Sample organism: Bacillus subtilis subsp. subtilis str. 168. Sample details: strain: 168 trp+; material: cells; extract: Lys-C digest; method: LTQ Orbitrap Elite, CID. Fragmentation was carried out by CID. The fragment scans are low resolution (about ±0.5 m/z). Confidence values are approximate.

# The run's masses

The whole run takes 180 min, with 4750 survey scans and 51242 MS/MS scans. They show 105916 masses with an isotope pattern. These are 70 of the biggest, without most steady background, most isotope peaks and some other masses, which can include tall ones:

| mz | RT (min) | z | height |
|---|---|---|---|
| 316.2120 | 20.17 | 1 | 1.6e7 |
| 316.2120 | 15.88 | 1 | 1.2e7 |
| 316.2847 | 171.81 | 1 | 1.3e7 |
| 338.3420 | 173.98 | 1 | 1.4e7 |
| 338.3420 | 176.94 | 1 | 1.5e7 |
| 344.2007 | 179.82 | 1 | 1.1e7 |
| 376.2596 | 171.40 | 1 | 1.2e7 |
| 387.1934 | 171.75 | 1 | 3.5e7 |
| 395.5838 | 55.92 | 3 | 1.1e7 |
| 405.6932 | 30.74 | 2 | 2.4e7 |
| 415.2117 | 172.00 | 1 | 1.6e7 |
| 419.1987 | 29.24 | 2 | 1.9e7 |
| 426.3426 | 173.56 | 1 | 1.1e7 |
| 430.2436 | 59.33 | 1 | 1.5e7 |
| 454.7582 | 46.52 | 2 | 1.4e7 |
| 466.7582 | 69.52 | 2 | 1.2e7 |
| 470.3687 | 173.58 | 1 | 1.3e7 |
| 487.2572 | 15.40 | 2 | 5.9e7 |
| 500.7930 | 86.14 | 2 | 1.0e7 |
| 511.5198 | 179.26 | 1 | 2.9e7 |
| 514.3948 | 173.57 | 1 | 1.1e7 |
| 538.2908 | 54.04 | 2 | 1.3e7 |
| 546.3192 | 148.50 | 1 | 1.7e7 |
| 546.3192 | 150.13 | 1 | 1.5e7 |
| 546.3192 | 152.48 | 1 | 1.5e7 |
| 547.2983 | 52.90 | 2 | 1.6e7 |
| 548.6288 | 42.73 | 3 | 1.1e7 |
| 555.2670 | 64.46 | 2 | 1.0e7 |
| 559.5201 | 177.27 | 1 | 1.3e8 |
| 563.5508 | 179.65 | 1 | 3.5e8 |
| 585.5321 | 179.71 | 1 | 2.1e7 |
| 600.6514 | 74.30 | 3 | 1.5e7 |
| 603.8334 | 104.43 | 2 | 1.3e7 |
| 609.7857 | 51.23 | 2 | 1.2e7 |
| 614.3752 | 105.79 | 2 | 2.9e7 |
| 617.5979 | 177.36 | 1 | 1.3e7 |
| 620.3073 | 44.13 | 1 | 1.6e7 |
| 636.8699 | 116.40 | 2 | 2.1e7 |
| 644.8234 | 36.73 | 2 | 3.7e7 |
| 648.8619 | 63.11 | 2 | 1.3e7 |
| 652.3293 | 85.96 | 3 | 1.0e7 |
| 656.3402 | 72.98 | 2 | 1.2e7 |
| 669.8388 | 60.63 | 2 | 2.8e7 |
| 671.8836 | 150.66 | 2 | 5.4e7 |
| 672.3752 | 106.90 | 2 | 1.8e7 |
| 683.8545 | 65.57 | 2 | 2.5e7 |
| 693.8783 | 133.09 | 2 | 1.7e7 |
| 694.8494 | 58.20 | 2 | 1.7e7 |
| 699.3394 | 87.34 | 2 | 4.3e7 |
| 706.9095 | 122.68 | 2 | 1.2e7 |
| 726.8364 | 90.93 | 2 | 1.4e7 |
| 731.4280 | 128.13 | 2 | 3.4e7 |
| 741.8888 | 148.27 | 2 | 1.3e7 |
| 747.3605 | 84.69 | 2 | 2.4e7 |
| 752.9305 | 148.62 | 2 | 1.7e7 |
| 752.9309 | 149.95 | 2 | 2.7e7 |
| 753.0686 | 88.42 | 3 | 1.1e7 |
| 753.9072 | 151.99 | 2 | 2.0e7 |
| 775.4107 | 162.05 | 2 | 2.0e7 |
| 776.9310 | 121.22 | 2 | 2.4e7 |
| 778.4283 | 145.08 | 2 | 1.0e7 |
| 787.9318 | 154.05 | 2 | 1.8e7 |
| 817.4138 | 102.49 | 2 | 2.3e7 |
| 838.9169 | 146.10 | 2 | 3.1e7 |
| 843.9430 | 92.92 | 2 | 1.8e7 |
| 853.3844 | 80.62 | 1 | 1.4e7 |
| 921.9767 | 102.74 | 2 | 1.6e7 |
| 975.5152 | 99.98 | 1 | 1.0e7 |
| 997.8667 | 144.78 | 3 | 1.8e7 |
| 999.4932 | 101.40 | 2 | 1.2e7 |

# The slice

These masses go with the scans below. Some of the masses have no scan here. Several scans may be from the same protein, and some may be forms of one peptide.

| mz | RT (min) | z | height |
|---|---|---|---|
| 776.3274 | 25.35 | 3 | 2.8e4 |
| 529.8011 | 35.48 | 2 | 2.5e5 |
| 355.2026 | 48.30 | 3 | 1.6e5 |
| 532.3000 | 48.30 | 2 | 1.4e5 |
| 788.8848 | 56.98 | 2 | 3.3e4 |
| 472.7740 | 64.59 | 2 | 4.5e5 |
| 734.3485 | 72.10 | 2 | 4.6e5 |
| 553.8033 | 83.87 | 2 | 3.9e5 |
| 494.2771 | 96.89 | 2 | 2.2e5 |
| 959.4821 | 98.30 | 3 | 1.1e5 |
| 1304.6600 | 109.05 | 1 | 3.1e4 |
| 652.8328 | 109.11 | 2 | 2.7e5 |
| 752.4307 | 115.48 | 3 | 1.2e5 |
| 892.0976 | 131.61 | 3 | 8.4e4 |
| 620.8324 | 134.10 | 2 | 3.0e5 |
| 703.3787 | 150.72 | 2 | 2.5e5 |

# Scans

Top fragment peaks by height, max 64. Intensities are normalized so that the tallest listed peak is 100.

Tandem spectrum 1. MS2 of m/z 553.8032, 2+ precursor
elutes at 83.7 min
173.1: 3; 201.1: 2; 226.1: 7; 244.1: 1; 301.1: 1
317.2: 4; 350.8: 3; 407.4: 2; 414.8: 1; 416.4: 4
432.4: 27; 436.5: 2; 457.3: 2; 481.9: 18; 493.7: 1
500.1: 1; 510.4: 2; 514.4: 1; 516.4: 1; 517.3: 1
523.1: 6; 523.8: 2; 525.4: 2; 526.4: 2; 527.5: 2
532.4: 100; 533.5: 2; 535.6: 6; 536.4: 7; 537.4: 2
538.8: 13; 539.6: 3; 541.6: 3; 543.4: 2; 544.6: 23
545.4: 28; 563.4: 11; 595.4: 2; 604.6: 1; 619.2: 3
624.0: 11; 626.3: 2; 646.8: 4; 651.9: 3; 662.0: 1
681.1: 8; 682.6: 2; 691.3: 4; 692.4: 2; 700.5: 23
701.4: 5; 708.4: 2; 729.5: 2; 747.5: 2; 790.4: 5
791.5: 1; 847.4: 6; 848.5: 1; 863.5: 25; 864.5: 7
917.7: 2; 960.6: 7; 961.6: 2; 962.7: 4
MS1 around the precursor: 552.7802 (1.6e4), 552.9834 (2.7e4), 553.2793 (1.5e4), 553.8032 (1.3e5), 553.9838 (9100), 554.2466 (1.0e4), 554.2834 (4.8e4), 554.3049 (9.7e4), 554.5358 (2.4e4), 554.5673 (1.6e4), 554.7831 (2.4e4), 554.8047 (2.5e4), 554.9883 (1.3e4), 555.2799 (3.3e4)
Leading candidate: [Carbamyl]-TVYHFVGIK [0.85]
Source protein: UDP-N-acetylmuramate--L-alanine ligase (murC, P40778)
Peak assignments:
  432.4 y7 2+
  863.5 y7
  700.5 y6
  544.6 precursor-H2O 2+
  481.9 y8 2+
  563.4 y5
  226.1 b2-H2O
  960.6 b8
  864.5 y7 iso1
  847.4 b7
  701.4 y6 iso1
  790.4 b6
  317.2 y3
  962.7 y8
  691.3 b5
  416.4 y4
  350.8 y6 2+
  692.4 b5 iso1
  961.6 b8 iso1
  791.5 b6 iso1
  848.5 b7 iso1

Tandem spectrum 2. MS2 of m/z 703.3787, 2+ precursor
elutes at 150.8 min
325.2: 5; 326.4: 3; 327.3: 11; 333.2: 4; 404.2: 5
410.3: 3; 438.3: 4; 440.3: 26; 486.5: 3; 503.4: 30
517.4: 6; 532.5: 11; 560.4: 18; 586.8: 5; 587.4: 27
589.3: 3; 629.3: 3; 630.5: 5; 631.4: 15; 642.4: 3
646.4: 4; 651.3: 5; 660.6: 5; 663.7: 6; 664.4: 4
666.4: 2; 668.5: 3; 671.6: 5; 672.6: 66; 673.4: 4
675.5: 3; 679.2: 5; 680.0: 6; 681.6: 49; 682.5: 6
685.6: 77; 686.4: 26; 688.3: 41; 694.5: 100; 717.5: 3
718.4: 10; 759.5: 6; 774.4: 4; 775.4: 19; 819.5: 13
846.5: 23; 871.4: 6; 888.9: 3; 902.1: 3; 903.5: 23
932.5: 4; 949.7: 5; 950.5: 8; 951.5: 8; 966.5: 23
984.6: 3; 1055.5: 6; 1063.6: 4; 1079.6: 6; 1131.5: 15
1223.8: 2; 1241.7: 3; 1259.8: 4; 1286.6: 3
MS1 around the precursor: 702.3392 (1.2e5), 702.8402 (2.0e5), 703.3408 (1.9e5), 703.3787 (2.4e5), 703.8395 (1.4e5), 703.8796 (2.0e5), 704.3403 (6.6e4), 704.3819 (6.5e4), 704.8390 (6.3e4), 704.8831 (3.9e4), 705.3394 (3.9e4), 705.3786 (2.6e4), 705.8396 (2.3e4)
Leading candidate: [Carbamyl]-AVLIFMGAGDIQK [0.90]
Source protein: UDP-N-acetylmuramate--L-alanine ligase (murC, P40778)
Peak assignments:
  694.5 precursor-H2O 2+
  688.3 y7
  503.4 y4
  587.4 b5
  440.3 b4
  846.5 b8
  966.5 y9
  903.5 b9
  775.4 b7
  560.4 y5
  1131.5 b11
  631.4 y6
  819.5 y8
  327.3 b3
  718.4 b6
  1079.6 y10
  646.4 y12 2+
  1259.8 b12
  410.3 y8 2+
  1241.7 b12-H2O

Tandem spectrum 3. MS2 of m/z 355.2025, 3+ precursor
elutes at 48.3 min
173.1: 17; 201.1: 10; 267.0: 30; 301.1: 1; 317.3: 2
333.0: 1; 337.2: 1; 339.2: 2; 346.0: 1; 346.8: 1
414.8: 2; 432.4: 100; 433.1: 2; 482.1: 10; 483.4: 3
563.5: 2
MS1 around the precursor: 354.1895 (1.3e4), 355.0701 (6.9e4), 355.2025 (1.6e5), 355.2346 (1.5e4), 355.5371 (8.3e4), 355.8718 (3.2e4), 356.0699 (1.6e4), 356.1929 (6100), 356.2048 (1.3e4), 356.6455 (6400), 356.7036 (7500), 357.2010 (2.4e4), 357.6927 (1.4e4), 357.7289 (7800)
Compared with scan 1, the neutral mass is about 43.01 Da lighter. Recurring here: that scan's y3, y7 2+ and y8 2+.
Leading candidate: TVYHFVGIK [0.99]
Source protein: UDP-N-acetylmuramate--L-alanine ligase (murC, P40778)
Peak assignments:
  432.4 y7 2+
  173.1 a2
  201.1 b2
  482.1 y8 2+
  483.4 b4-H2O
  317.3 y3

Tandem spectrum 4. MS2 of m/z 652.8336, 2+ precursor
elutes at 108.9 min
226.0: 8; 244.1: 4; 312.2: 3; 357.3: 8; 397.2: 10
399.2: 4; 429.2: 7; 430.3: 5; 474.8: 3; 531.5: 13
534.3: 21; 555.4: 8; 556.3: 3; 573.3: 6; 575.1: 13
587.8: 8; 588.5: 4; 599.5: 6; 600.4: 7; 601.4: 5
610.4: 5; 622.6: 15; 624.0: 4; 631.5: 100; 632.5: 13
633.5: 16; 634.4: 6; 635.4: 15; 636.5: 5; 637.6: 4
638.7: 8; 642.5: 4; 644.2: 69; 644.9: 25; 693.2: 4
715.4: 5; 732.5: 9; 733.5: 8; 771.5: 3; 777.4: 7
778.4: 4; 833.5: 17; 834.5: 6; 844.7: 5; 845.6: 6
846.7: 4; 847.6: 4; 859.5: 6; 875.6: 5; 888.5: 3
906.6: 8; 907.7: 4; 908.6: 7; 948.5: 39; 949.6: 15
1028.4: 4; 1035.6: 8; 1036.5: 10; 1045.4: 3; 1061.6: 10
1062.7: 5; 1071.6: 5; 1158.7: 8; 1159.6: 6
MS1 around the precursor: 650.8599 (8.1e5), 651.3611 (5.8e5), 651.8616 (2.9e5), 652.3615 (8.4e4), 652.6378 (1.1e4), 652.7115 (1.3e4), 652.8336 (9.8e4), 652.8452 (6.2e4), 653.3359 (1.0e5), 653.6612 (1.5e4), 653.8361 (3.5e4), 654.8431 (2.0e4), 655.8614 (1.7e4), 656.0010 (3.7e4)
Leading candidate: [Carbamyl]-LIEEDDTSVLK [0.90]
Source protein: UDP-N-acetylmuramate--L-alanine ligase (murC, P40778)
Peak assignments:
  644.2 precursor-H2O 2+
  575.1 y10 2+
  1035.6 y9
  1158.7 b10
  777.4 y7
  429.2 y4-NH3
  1159.6 b10 iso1
  859.5 b7
  399.2 b3
  778.4 y7 iso1
  1045.4 b9
  888.5 y8-H2O

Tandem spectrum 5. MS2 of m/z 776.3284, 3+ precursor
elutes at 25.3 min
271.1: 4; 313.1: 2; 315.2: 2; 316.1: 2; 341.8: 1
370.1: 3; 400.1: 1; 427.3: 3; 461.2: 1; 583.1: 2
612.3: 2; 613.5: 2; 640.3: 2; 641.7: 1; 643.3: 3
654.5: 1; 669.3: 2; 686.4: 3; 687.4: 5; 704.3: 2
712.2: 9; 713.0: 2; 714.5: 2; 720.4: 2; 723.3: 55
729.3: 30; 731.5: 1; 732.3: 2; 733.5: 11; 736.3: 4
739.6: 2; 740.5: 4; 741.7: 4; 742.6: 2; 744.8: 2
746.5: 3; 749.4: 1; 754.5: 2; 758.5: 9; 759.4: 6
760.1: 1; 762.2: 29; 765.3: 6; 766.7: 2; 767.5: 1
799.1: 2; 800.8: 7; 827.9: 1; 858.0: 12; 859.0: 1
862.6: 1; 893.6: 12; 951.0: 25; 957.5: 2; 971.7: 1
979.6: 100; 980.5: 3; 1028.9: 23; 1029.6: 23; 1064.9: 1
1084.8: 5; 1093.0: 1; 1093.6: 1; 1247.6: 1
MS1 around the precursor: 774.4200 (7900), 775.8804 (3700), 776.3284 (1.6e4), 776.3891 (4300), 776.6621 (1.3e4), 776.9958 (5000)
Leading candidate: [Carbamyl]-VQVGDADAASNQSEEEHSHHH [0.85]
Source protein: Uncharacterized protein YtkA (ytkA, P40768)
Peak assignments:
  979.6 y18 2+
  723.3 y20-H2O 3+
  729.3 y12 2+ or y20 3+
  951.0 y17 2+
  1028.9 y19 2+
  893.6 y16 2+
  858.0 y15 2+
  271.1 b2
  427.3 b4
  370.1 b3

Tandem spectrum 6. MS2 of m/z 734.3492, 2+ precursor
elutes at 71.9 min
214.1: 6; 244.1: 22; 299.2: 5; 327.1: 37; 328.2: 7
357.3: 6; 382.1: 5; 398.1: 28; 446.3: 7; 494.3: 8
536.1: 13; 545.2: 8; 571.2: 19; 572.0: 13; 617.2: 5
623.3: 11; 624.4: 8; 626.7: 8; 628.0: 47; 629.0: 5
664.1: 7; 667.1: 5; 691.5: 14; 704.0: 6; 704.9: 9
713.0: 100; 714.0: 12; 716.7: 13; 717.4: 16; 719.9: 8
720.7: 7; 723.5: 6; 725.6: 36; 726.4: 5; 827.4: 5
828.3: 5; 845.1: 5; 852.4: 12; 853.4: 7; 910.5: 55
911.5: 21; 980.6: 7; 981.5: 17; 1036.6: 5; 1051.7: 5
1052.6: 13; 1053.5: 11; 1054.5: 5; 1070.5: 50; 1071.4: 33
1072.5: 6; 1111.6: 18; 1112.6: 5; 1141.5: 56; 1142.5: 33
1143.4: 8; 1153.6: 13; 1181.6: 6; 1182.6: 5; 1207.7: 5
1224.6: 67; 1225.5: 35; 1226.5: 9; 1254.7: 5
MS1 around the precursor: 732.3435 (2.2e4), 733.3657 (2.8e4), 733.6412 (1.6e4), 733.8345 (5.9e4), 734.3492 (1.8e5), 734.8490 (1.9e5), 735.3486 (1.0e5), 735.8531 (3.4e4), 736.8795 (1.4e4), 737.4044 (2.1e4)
Leading candidate: [Carbamyl]-GIIAC[Carbamidomethyl]GDDEHLPK [0.85]
Source protein: UDP-N-acetylmuramate--L-alanine ligase (murC, P40778)
Peak assignments:
  1224.6 b11
  1141.5 y10
  910.5 y8
  1070.5 y9
  628.0 y11 2+
  327.1 b3
  725.6 precursor-H2O 2+
  1225.5 b11 iso1
  1142.5 y10 iso1
  1071.4 y9 iso1
  398.1 b4
  244.1 y2
  911.5 y8 iso1
  571.2 y10 2+
  1111.6 b10
  536.1 y9 2+
  1052.6 y9-H2O
  623.3 y5
  1053.5 y9-H2O iso1
  494.3 y4
  214.1 b2
  357.3 y3
  299.2 a3
  1112.6 b10 iso1
  1254.7 y11
  827.4 b8-H2O

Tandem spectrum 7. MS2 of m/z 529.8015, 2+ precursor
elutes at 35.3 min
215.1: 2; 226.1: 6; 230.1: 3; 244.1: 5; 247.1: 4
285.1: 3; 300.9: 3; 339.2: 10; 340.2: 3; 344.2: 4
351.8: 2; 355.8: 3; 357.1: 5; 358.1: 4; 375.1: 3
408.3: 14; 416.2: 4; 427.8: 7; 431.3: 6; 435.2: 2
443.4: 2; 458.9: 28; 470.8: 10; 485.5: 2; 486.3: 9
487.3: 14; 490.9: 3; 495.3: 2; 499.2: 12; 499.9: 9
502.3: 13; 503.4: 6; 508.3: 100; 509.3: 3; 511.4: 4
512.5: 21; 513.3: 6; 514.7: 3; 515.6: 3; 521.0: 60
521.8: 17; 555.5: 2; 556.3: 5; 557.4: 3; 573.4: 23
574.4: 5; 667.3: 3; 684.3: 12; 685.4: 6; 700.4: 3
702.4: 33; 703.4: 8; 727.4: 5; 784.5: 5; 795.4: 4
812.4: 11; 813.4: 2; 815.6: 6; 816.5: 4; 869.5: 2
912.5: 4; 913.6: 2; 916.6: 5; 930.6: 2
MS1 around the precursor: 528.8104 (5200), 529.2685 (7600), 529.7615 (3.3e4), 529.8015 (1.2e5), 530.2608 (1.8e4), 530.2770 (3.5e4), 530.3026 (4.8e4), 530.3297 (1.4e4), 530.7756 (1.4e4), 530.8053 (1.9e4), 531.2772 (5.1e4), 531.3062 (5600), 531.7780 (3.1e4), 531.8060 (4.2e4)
Leading candidate: [Carbamyl]-VTIEAARQK [0.85]
Source protein: UDP-N-acetylmuramate--L-alanine ligase (murC, P40778)
Peak assignments:
  521.0 precursor-H2O 2+
  702.4 y6
  458.9 y8 2+
  573.4 y5
  408.3 y7 2+
  502.3 y4
  339.2 b3-H2O
  486.3 b4
  703.4 y6 iso1
  431.3 y3
  226.1 b2-H2O
  815.6 y7
  503.4 y4 iso1
  784.5 b7
  574.4 y5 iso1
  244.1 b2
  916.6 y8
  912.5 b8
  816.5 y7 iso1
  557.4 b5
  913.6 b8 iso1

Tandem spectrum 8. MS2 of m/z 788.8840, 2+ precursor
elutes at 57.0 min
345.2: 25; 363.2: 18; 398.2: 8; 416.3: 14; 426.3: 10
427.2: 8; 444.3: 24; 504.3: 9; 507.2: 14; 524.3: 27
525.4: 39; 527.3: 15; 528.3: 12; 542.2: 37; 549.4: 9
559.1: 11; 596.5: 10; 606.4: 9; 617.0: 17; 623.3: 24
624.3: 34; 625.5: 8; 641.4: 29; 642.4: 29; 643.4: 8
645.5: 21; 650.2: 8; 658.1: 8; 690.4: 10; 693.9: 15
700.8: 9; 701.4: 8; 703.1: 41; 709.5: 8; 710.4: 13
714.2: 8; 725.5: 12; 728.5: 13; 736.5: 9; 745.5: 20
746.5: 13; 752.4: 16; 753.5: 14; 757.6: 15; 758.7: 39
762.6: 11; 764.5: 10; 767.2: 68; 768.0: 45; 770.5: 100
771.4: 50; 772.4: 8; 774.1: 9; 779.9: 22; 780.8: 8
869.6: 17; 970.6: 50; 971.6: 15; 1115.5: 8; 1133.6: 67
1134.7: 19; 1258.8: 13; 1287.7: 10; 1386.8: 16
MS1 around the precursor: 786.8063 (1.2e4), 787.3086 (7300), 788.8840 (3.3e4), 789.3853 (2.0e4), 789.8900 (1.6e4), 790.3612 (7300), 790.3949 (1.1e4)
Leading candidate: [Carbamyl]-EDGVYTVQSHVTAK [0.85]
Source protein: Uncharacterized protein YtkA (ytkA, P40768)
Peak assignments:
  770.5 y7
  1133.6 y10
  970.6 y9
  771.4 y7 iso1
  703.1 y13 2+
  642.4 y6
  345.2 b3
  444.3 b4
  779.9 precursor-H2O 2+
  645.5 y12 2+
  1134.7 y10 iso1
  617.0 y11 2+
  869.6 y8
  752.4 y7-H2O
  971.6 y9 iso1
  416.3 a4
  690.4 b6-H2O
  426.3 b4-H2O
  643.4 y6 iso1

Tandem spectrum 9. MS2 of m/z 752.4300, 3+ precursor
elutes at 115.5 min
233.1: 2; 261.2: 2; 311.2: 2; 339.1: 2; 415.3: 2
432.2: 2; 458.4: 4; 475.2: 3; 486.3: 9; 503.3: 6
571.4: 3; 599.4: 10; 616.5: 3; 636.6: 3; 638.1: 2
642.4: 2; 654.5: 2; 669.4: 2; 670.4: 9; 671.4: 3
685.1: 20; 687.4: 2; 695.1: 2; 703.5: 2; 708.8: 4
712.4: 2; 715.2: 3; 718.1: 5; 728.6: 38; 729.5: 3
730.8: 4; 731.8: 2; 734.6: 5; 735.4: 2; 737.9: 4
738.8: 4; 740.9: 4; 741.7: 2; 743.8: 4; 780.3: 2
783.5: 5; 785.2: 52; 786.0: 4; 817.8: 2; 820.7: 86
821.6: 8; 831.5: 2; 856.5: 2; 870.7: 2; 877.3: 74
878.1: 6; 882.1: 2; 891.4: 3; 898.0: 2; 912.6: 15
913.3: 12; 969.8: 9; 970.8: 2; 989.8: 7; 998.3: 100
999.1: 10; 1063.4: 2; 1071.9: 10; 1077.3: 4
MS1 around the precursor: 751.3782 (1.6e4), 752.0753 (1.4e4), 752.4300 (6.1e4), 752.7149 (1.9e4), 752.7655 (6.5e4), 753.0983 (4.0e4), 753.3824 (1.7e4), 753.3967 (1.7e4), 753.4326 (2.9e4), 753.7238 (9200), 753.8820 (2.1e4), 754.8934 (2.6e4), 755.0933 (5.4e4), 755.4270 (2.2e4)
Leading candidate: LFGNALALSPGLRENIELVTK [0.99]
Source protein: Uncharacterized oxidoreductase YcsN (ycsN, P42972)
Peak assignments:
  998.3 y19 2+
  820.7 y15 2+
  877.3 y16 2+
  785.2 y14 2+
  728.6 y13 2+
  685.1 y12 2+
  912.6 y17 2+
  1071.9 y20 2+
  969.8 y18 2+
  670.4 b7-NH3
  486.3 b5-NH3 or y13 3+
  503.3 b5
  783.5 b8-NH3
  671.4 b7-NH3 iso1
  571.4 y5-H2O
  616.5 b6
  636.6 y11 2+
  233.1 a2
  261.2 b2

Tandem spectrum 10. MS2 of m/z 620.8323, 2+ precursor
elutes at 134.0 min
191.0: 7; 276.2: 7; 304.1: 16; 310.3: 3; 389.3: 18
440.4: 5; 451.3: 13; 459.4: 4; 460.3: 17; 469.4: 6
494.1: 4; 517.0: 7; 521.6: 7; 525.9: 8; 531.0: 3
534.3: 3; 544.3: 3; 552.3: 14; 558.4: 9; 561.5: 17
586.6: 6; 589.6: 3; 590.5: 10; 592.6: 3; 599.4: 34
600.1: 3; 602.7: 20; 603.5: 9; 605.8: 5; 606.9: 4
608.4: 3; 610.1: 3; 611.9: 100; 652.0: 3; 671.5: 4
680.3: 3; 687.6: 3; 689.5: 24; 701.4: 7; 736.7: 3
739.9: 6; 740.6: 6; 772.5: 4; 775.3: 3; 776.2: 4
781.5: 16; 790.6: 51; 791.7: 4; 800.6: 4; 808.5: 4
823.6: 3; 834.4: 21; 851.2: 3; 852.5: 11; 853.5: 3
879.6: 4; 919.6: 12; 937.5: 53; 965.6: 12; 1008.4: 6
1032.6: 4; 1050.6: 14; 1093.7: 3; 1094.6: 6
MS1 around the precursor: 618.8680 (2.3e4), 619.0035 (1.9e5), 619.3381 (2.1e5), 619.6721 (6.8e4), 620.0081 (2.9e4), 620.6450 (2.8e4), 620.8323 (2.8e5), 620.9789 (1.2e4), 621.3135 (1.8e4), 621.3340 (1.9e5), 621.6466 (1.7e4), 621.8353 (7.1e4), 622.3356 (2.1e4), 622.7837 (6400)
Leading candidate: [Carbamyl]-FIFTQTALEK [0.90]
Source protein: UDP-N-acetylmuramate--L-alanine ligase (murC, P40778)
Peak assignments:
  611.9 precursor-H2O 2+
  937.5 y8
  790.6 y7
  689.5 y6
  834.4 b7-H2O
  389.3 y3
  561.5 y5
  460.3 y4
  304.1 b2
  781.5 b6
  552.3 b4
  1050.6 y9
  451.3 b3
  965.6 b8
  919.6 y8-H2O
  852.5 b7
  525.9 y9 2+
  469.4 y8 2+
  1094.6 b9
  671.5 y6-H2O
  1032.6 y9-H2O
  772.5 y7-H2O
  791.7 y7 iso1
  534.3 b4-H2O
  544.3 y5-NH3
  853.5 b7 iso1

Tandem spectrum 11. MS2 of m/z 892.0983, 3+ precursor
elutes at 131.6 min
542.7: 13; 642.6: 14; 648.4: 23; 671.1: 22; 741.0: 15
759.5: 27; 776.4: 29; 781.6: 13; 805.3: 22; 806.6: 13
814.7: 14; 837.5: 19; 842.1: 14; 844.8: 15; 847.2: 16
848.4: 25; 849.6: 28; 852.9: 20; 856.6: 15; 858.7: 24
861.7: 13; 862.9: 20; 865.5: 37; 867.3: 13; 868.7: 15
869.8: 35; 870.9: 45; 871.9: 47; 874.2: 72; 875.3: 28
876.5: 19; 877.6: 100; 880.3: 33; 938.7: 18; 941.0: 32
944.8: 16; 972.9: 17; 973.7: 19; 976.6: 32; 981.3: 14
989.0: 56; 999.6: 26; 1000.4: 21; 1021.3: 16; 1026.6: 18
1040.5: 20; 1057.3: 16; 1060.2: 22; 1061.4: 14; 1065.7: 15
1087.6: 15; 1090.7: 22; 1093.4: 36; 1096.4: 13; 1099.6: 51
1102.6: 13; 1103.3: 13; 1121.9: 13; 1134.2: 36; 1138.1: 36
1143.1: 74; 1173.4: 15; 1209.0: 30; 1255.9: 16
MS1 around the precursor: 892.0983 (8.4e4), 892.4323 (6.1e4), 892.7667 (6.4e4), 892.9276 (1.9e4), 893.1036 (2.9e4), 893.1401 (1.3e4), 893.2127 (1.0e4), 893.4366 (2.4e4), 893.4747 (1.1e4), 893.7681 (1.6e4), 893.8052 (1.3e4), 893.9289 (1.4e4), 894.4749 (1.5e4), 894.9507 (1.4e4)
Leading candidate: [Carbamyl]-GTGMSPLAQILHDNGYTVQGSDIEK [0.30]
Source protein: UDP-N-acetylmuramate--L-alanine ligase (murC, P40778), if the peptide is right
Peak assignments:
  1143.1 y21 2+
  1099.6 y20 2+
  941.0 b18-H2O 2+
  976.6 y9
  1209.0 y22 2+
  776.4 y7
  759.5 b15-H2O 2+ or y7-NH3
  999.6 b10
  648.4 y6

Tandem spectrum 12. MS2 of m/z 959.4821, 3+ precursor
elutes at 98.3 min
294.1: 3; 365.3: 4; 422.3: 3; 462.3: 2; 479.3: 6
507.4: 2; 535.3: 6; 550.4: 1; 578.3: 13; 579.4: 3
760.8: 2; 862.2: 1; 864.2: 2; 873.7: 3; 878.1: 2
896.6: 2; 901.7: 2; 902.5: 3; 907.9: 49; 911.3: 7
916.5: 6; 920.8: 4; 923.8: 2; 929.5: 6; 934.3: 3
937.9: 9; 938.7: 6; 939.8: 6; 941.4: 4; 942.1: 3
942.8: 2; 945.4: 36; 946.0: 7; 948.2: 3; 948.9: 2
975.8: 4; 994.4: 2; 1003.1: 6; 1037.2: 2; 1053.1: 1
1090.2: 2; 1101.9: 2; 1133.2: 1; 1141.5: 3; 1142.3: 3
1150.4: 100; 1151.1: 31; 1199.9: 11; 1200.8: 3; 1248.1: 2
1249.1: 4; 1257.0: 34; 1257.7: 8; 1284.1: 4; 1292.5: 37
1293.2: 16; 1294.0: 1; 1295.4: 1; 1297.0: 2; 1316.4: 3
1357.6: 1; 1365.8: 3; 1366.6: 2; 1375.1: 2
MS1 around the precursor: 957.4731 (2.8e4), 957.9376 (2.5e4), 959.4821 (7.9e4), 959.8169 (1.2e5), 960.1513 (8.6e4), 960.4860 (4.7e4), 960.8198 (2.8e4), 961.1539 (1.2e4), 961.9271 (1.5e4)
Leading candidate: [Carbamyl]-IHANVPVVYYGTGEENDFQARNIVK [0.80]
Source protein: UDP-N-acetylmuramate--L-alanine ligase (murC, P40778), if the peptide is right
Peak assignments:
  1150.4 y20 2+
  907.9 y24 3+
  1292.5 y23 2+
  1257.0 y22 2+
  578.3 b5
  1199.9 b10 or y21 2+
  479.3 b4
  975.8 y8
  365.3 b3
  873.7 b8
  579.4 b5 iso1
  294.1 b2
  1365.8 b24 2+
  1316.4 b23 2+
  760.8 y13 2+

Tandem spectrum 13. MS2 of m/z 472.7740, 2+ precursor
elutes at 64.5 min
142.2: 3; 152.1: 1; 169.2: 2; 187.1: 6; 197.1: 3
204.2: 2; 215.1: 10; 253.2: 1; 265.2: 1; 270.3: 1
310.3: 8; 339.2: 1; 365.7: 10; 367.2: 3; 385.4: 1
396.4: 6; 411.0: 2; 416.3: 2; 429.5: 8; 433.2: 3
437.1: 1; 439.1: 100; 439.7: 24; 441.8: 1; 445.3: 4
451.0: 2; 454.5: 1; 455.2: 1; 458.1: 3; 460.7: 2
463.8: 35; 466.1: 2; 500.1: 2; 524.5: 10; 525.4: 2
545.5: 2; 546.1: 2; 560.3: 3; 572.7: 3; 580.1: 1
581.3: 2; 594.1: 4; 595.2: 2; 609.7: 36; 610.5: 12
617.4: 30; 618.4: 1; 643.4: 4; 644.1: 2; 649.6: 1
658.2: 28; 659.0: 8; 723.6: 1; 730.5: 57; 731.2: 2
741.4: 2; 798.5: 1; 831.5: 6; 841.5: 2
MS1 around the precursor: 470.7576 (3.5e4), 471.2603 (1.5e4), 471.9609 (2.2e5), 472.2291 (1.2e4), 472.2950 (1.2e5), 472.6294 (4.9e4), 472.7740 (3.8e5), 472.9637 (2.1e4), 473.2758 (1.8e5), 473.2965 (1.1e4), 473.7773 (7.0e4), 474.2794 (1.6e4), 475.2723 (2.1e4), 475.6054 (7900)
Leading candidate: LTIGDLQGK [0.99]
Source protein: UDP-N-acetylmuramate--L-alanine ligase (murC, P40778)
Peak assignments:
  730.5 y7
  463.8 precursor-H2O 2+
  617.4 y6
  365.7 y7 2+
  215.1 b2
  310.3 b3-H2O
  831.5 y8
  445.3 y4
  560.3 y5
  367.2 b4-H2O
  197.1 b2-H2O
  416.3 y8 2+
  204.2 y2
  618.4 y6 iso1
  798.5 b8

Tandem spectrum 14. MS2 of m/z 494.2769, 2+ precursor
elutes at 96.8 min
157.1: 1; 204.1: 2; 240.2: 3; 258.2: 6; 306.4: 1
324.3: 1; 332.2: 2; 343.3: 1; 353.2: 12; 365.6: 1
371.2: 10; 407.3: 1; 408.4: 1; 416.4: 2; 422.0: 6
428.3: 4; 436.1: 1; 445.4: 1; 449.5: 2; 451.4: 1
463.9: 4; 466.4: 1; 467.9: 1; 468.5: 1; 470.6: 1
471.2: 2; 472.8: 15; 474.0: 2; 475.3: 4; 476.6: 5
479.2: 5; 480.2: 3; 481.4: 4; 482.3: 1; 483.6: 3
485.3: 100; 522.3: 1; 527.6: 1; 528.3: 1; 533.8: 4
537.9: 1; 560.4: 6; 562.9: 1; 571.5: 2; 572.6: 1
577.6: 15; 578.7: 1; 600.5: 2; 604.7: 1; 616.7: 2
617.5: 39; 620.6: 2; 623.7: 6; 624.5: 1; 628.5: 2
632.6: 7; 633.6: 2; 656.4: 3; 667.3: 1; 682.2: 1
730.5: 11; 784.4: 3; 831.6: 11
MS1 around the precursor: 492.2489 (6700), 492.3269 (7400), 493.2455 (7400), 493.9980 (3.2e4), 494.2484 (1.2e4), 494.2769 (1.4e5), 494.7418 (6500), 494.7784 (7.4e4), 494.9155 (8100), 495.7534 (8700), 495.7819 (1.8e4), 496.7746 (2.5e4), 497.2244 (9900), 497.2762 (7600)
Against scan 13, the neutral mass is about 43.01 Da heavier. The peaks in common include that scan's y2, y5, y6, y7, y8 and y8 2+. Shifted by that mass: scan 13's b2 to 258.2.
Leading candidate: [Carbamyl]-LTIGDLQGK [0.90]
Source protein: UDP-N-acetylmuramate--L-alanine ligase (murC, P40778)
Peak assignments:
  485.3 precursor-H2O 2+
  617.5 y6
  353.2 b3-H2O
  730.5 y7
  831.6 y8
  371.2 b3
  560.4 y5
  258.2 b2
  656.4 b6
  784.4 b7
  240.2 b2-H2O
  416.4 y8 2+
  332.2 y3
  204.1 y2

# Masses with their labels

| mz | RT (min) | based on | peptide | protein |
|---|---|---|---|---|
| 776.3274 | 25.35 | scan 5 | [Carbamyl]-VQVGDADAASNQSEEEHSHHH | ytkA |
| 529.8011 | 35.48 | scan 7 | [Carbamyl]-VTIEAARQK | murC |
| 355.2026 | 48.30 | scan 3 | TVYHFVGIK | murC |
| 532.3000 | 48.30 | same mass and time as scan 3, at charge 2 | TVYHFVGIK | murC |
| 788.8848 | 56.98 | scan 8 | [Carbamyl]-EDGVYTVQSHVTAK | ytkA |
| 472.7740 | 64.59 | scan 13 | LTIGDLQGK | murC |
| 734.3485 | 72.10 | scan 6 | [Carbamyl]-GIIAC[Carbamidomethyl]GDDEHLPK | murC |
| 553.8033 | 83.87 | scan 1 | [Carbamyl]-TVYHFVGIK | murC |
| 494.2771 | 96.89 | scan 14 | [Carbamyl]-LTIGDLQGK | murC |
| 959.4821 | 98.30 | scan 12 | [Carbamyl]-IHANVPVVYYGTGEENDFQARNIVK (uncertain) | murC, if the peptide is right |
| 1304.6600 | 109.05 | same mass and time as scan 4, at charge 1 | [Carbamyl]-LIEEDDTSVLK | murC |
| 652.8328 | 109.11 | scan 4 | [Carbamyl]-LIEEDDTSVLK | murC |
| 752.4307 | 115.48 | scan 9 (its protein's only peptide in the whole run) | LFGNALALSPGLRENIELVTK | ycsN (rests on one peptide) |
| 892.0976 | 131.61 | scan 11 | [Carbamyl]-GTGMSPLAQILHDNGYTVQGSDIEK (only a guess) | murC, if the peptide is right |
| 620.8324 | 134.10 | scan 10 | [Carbamyl]-FIFTQTALEK | murC |
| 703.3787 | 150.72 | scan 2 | [Carbamyl]-AVLIFMGAGDIQK | murC |

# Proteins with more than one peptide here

- Scans 1, 2, 3, 4, 6, 7, 10, 13 and 14: 7 peptides of UDP-N-acetylmuramate--L-alanine ligase (murC, P40778). These scans cover residues 2-10, 36-45, 199-211, 322-330, 381-389, 395-405 and 410-422 of its 432 residues. Scans 11 and 12 may belong here too.
- Scans 5 and 8: 2 peptides of Uncharacterized protein YtkA (ytkA, P40768). These scans cover residues 102-115 and 125-145 of its 145 residues.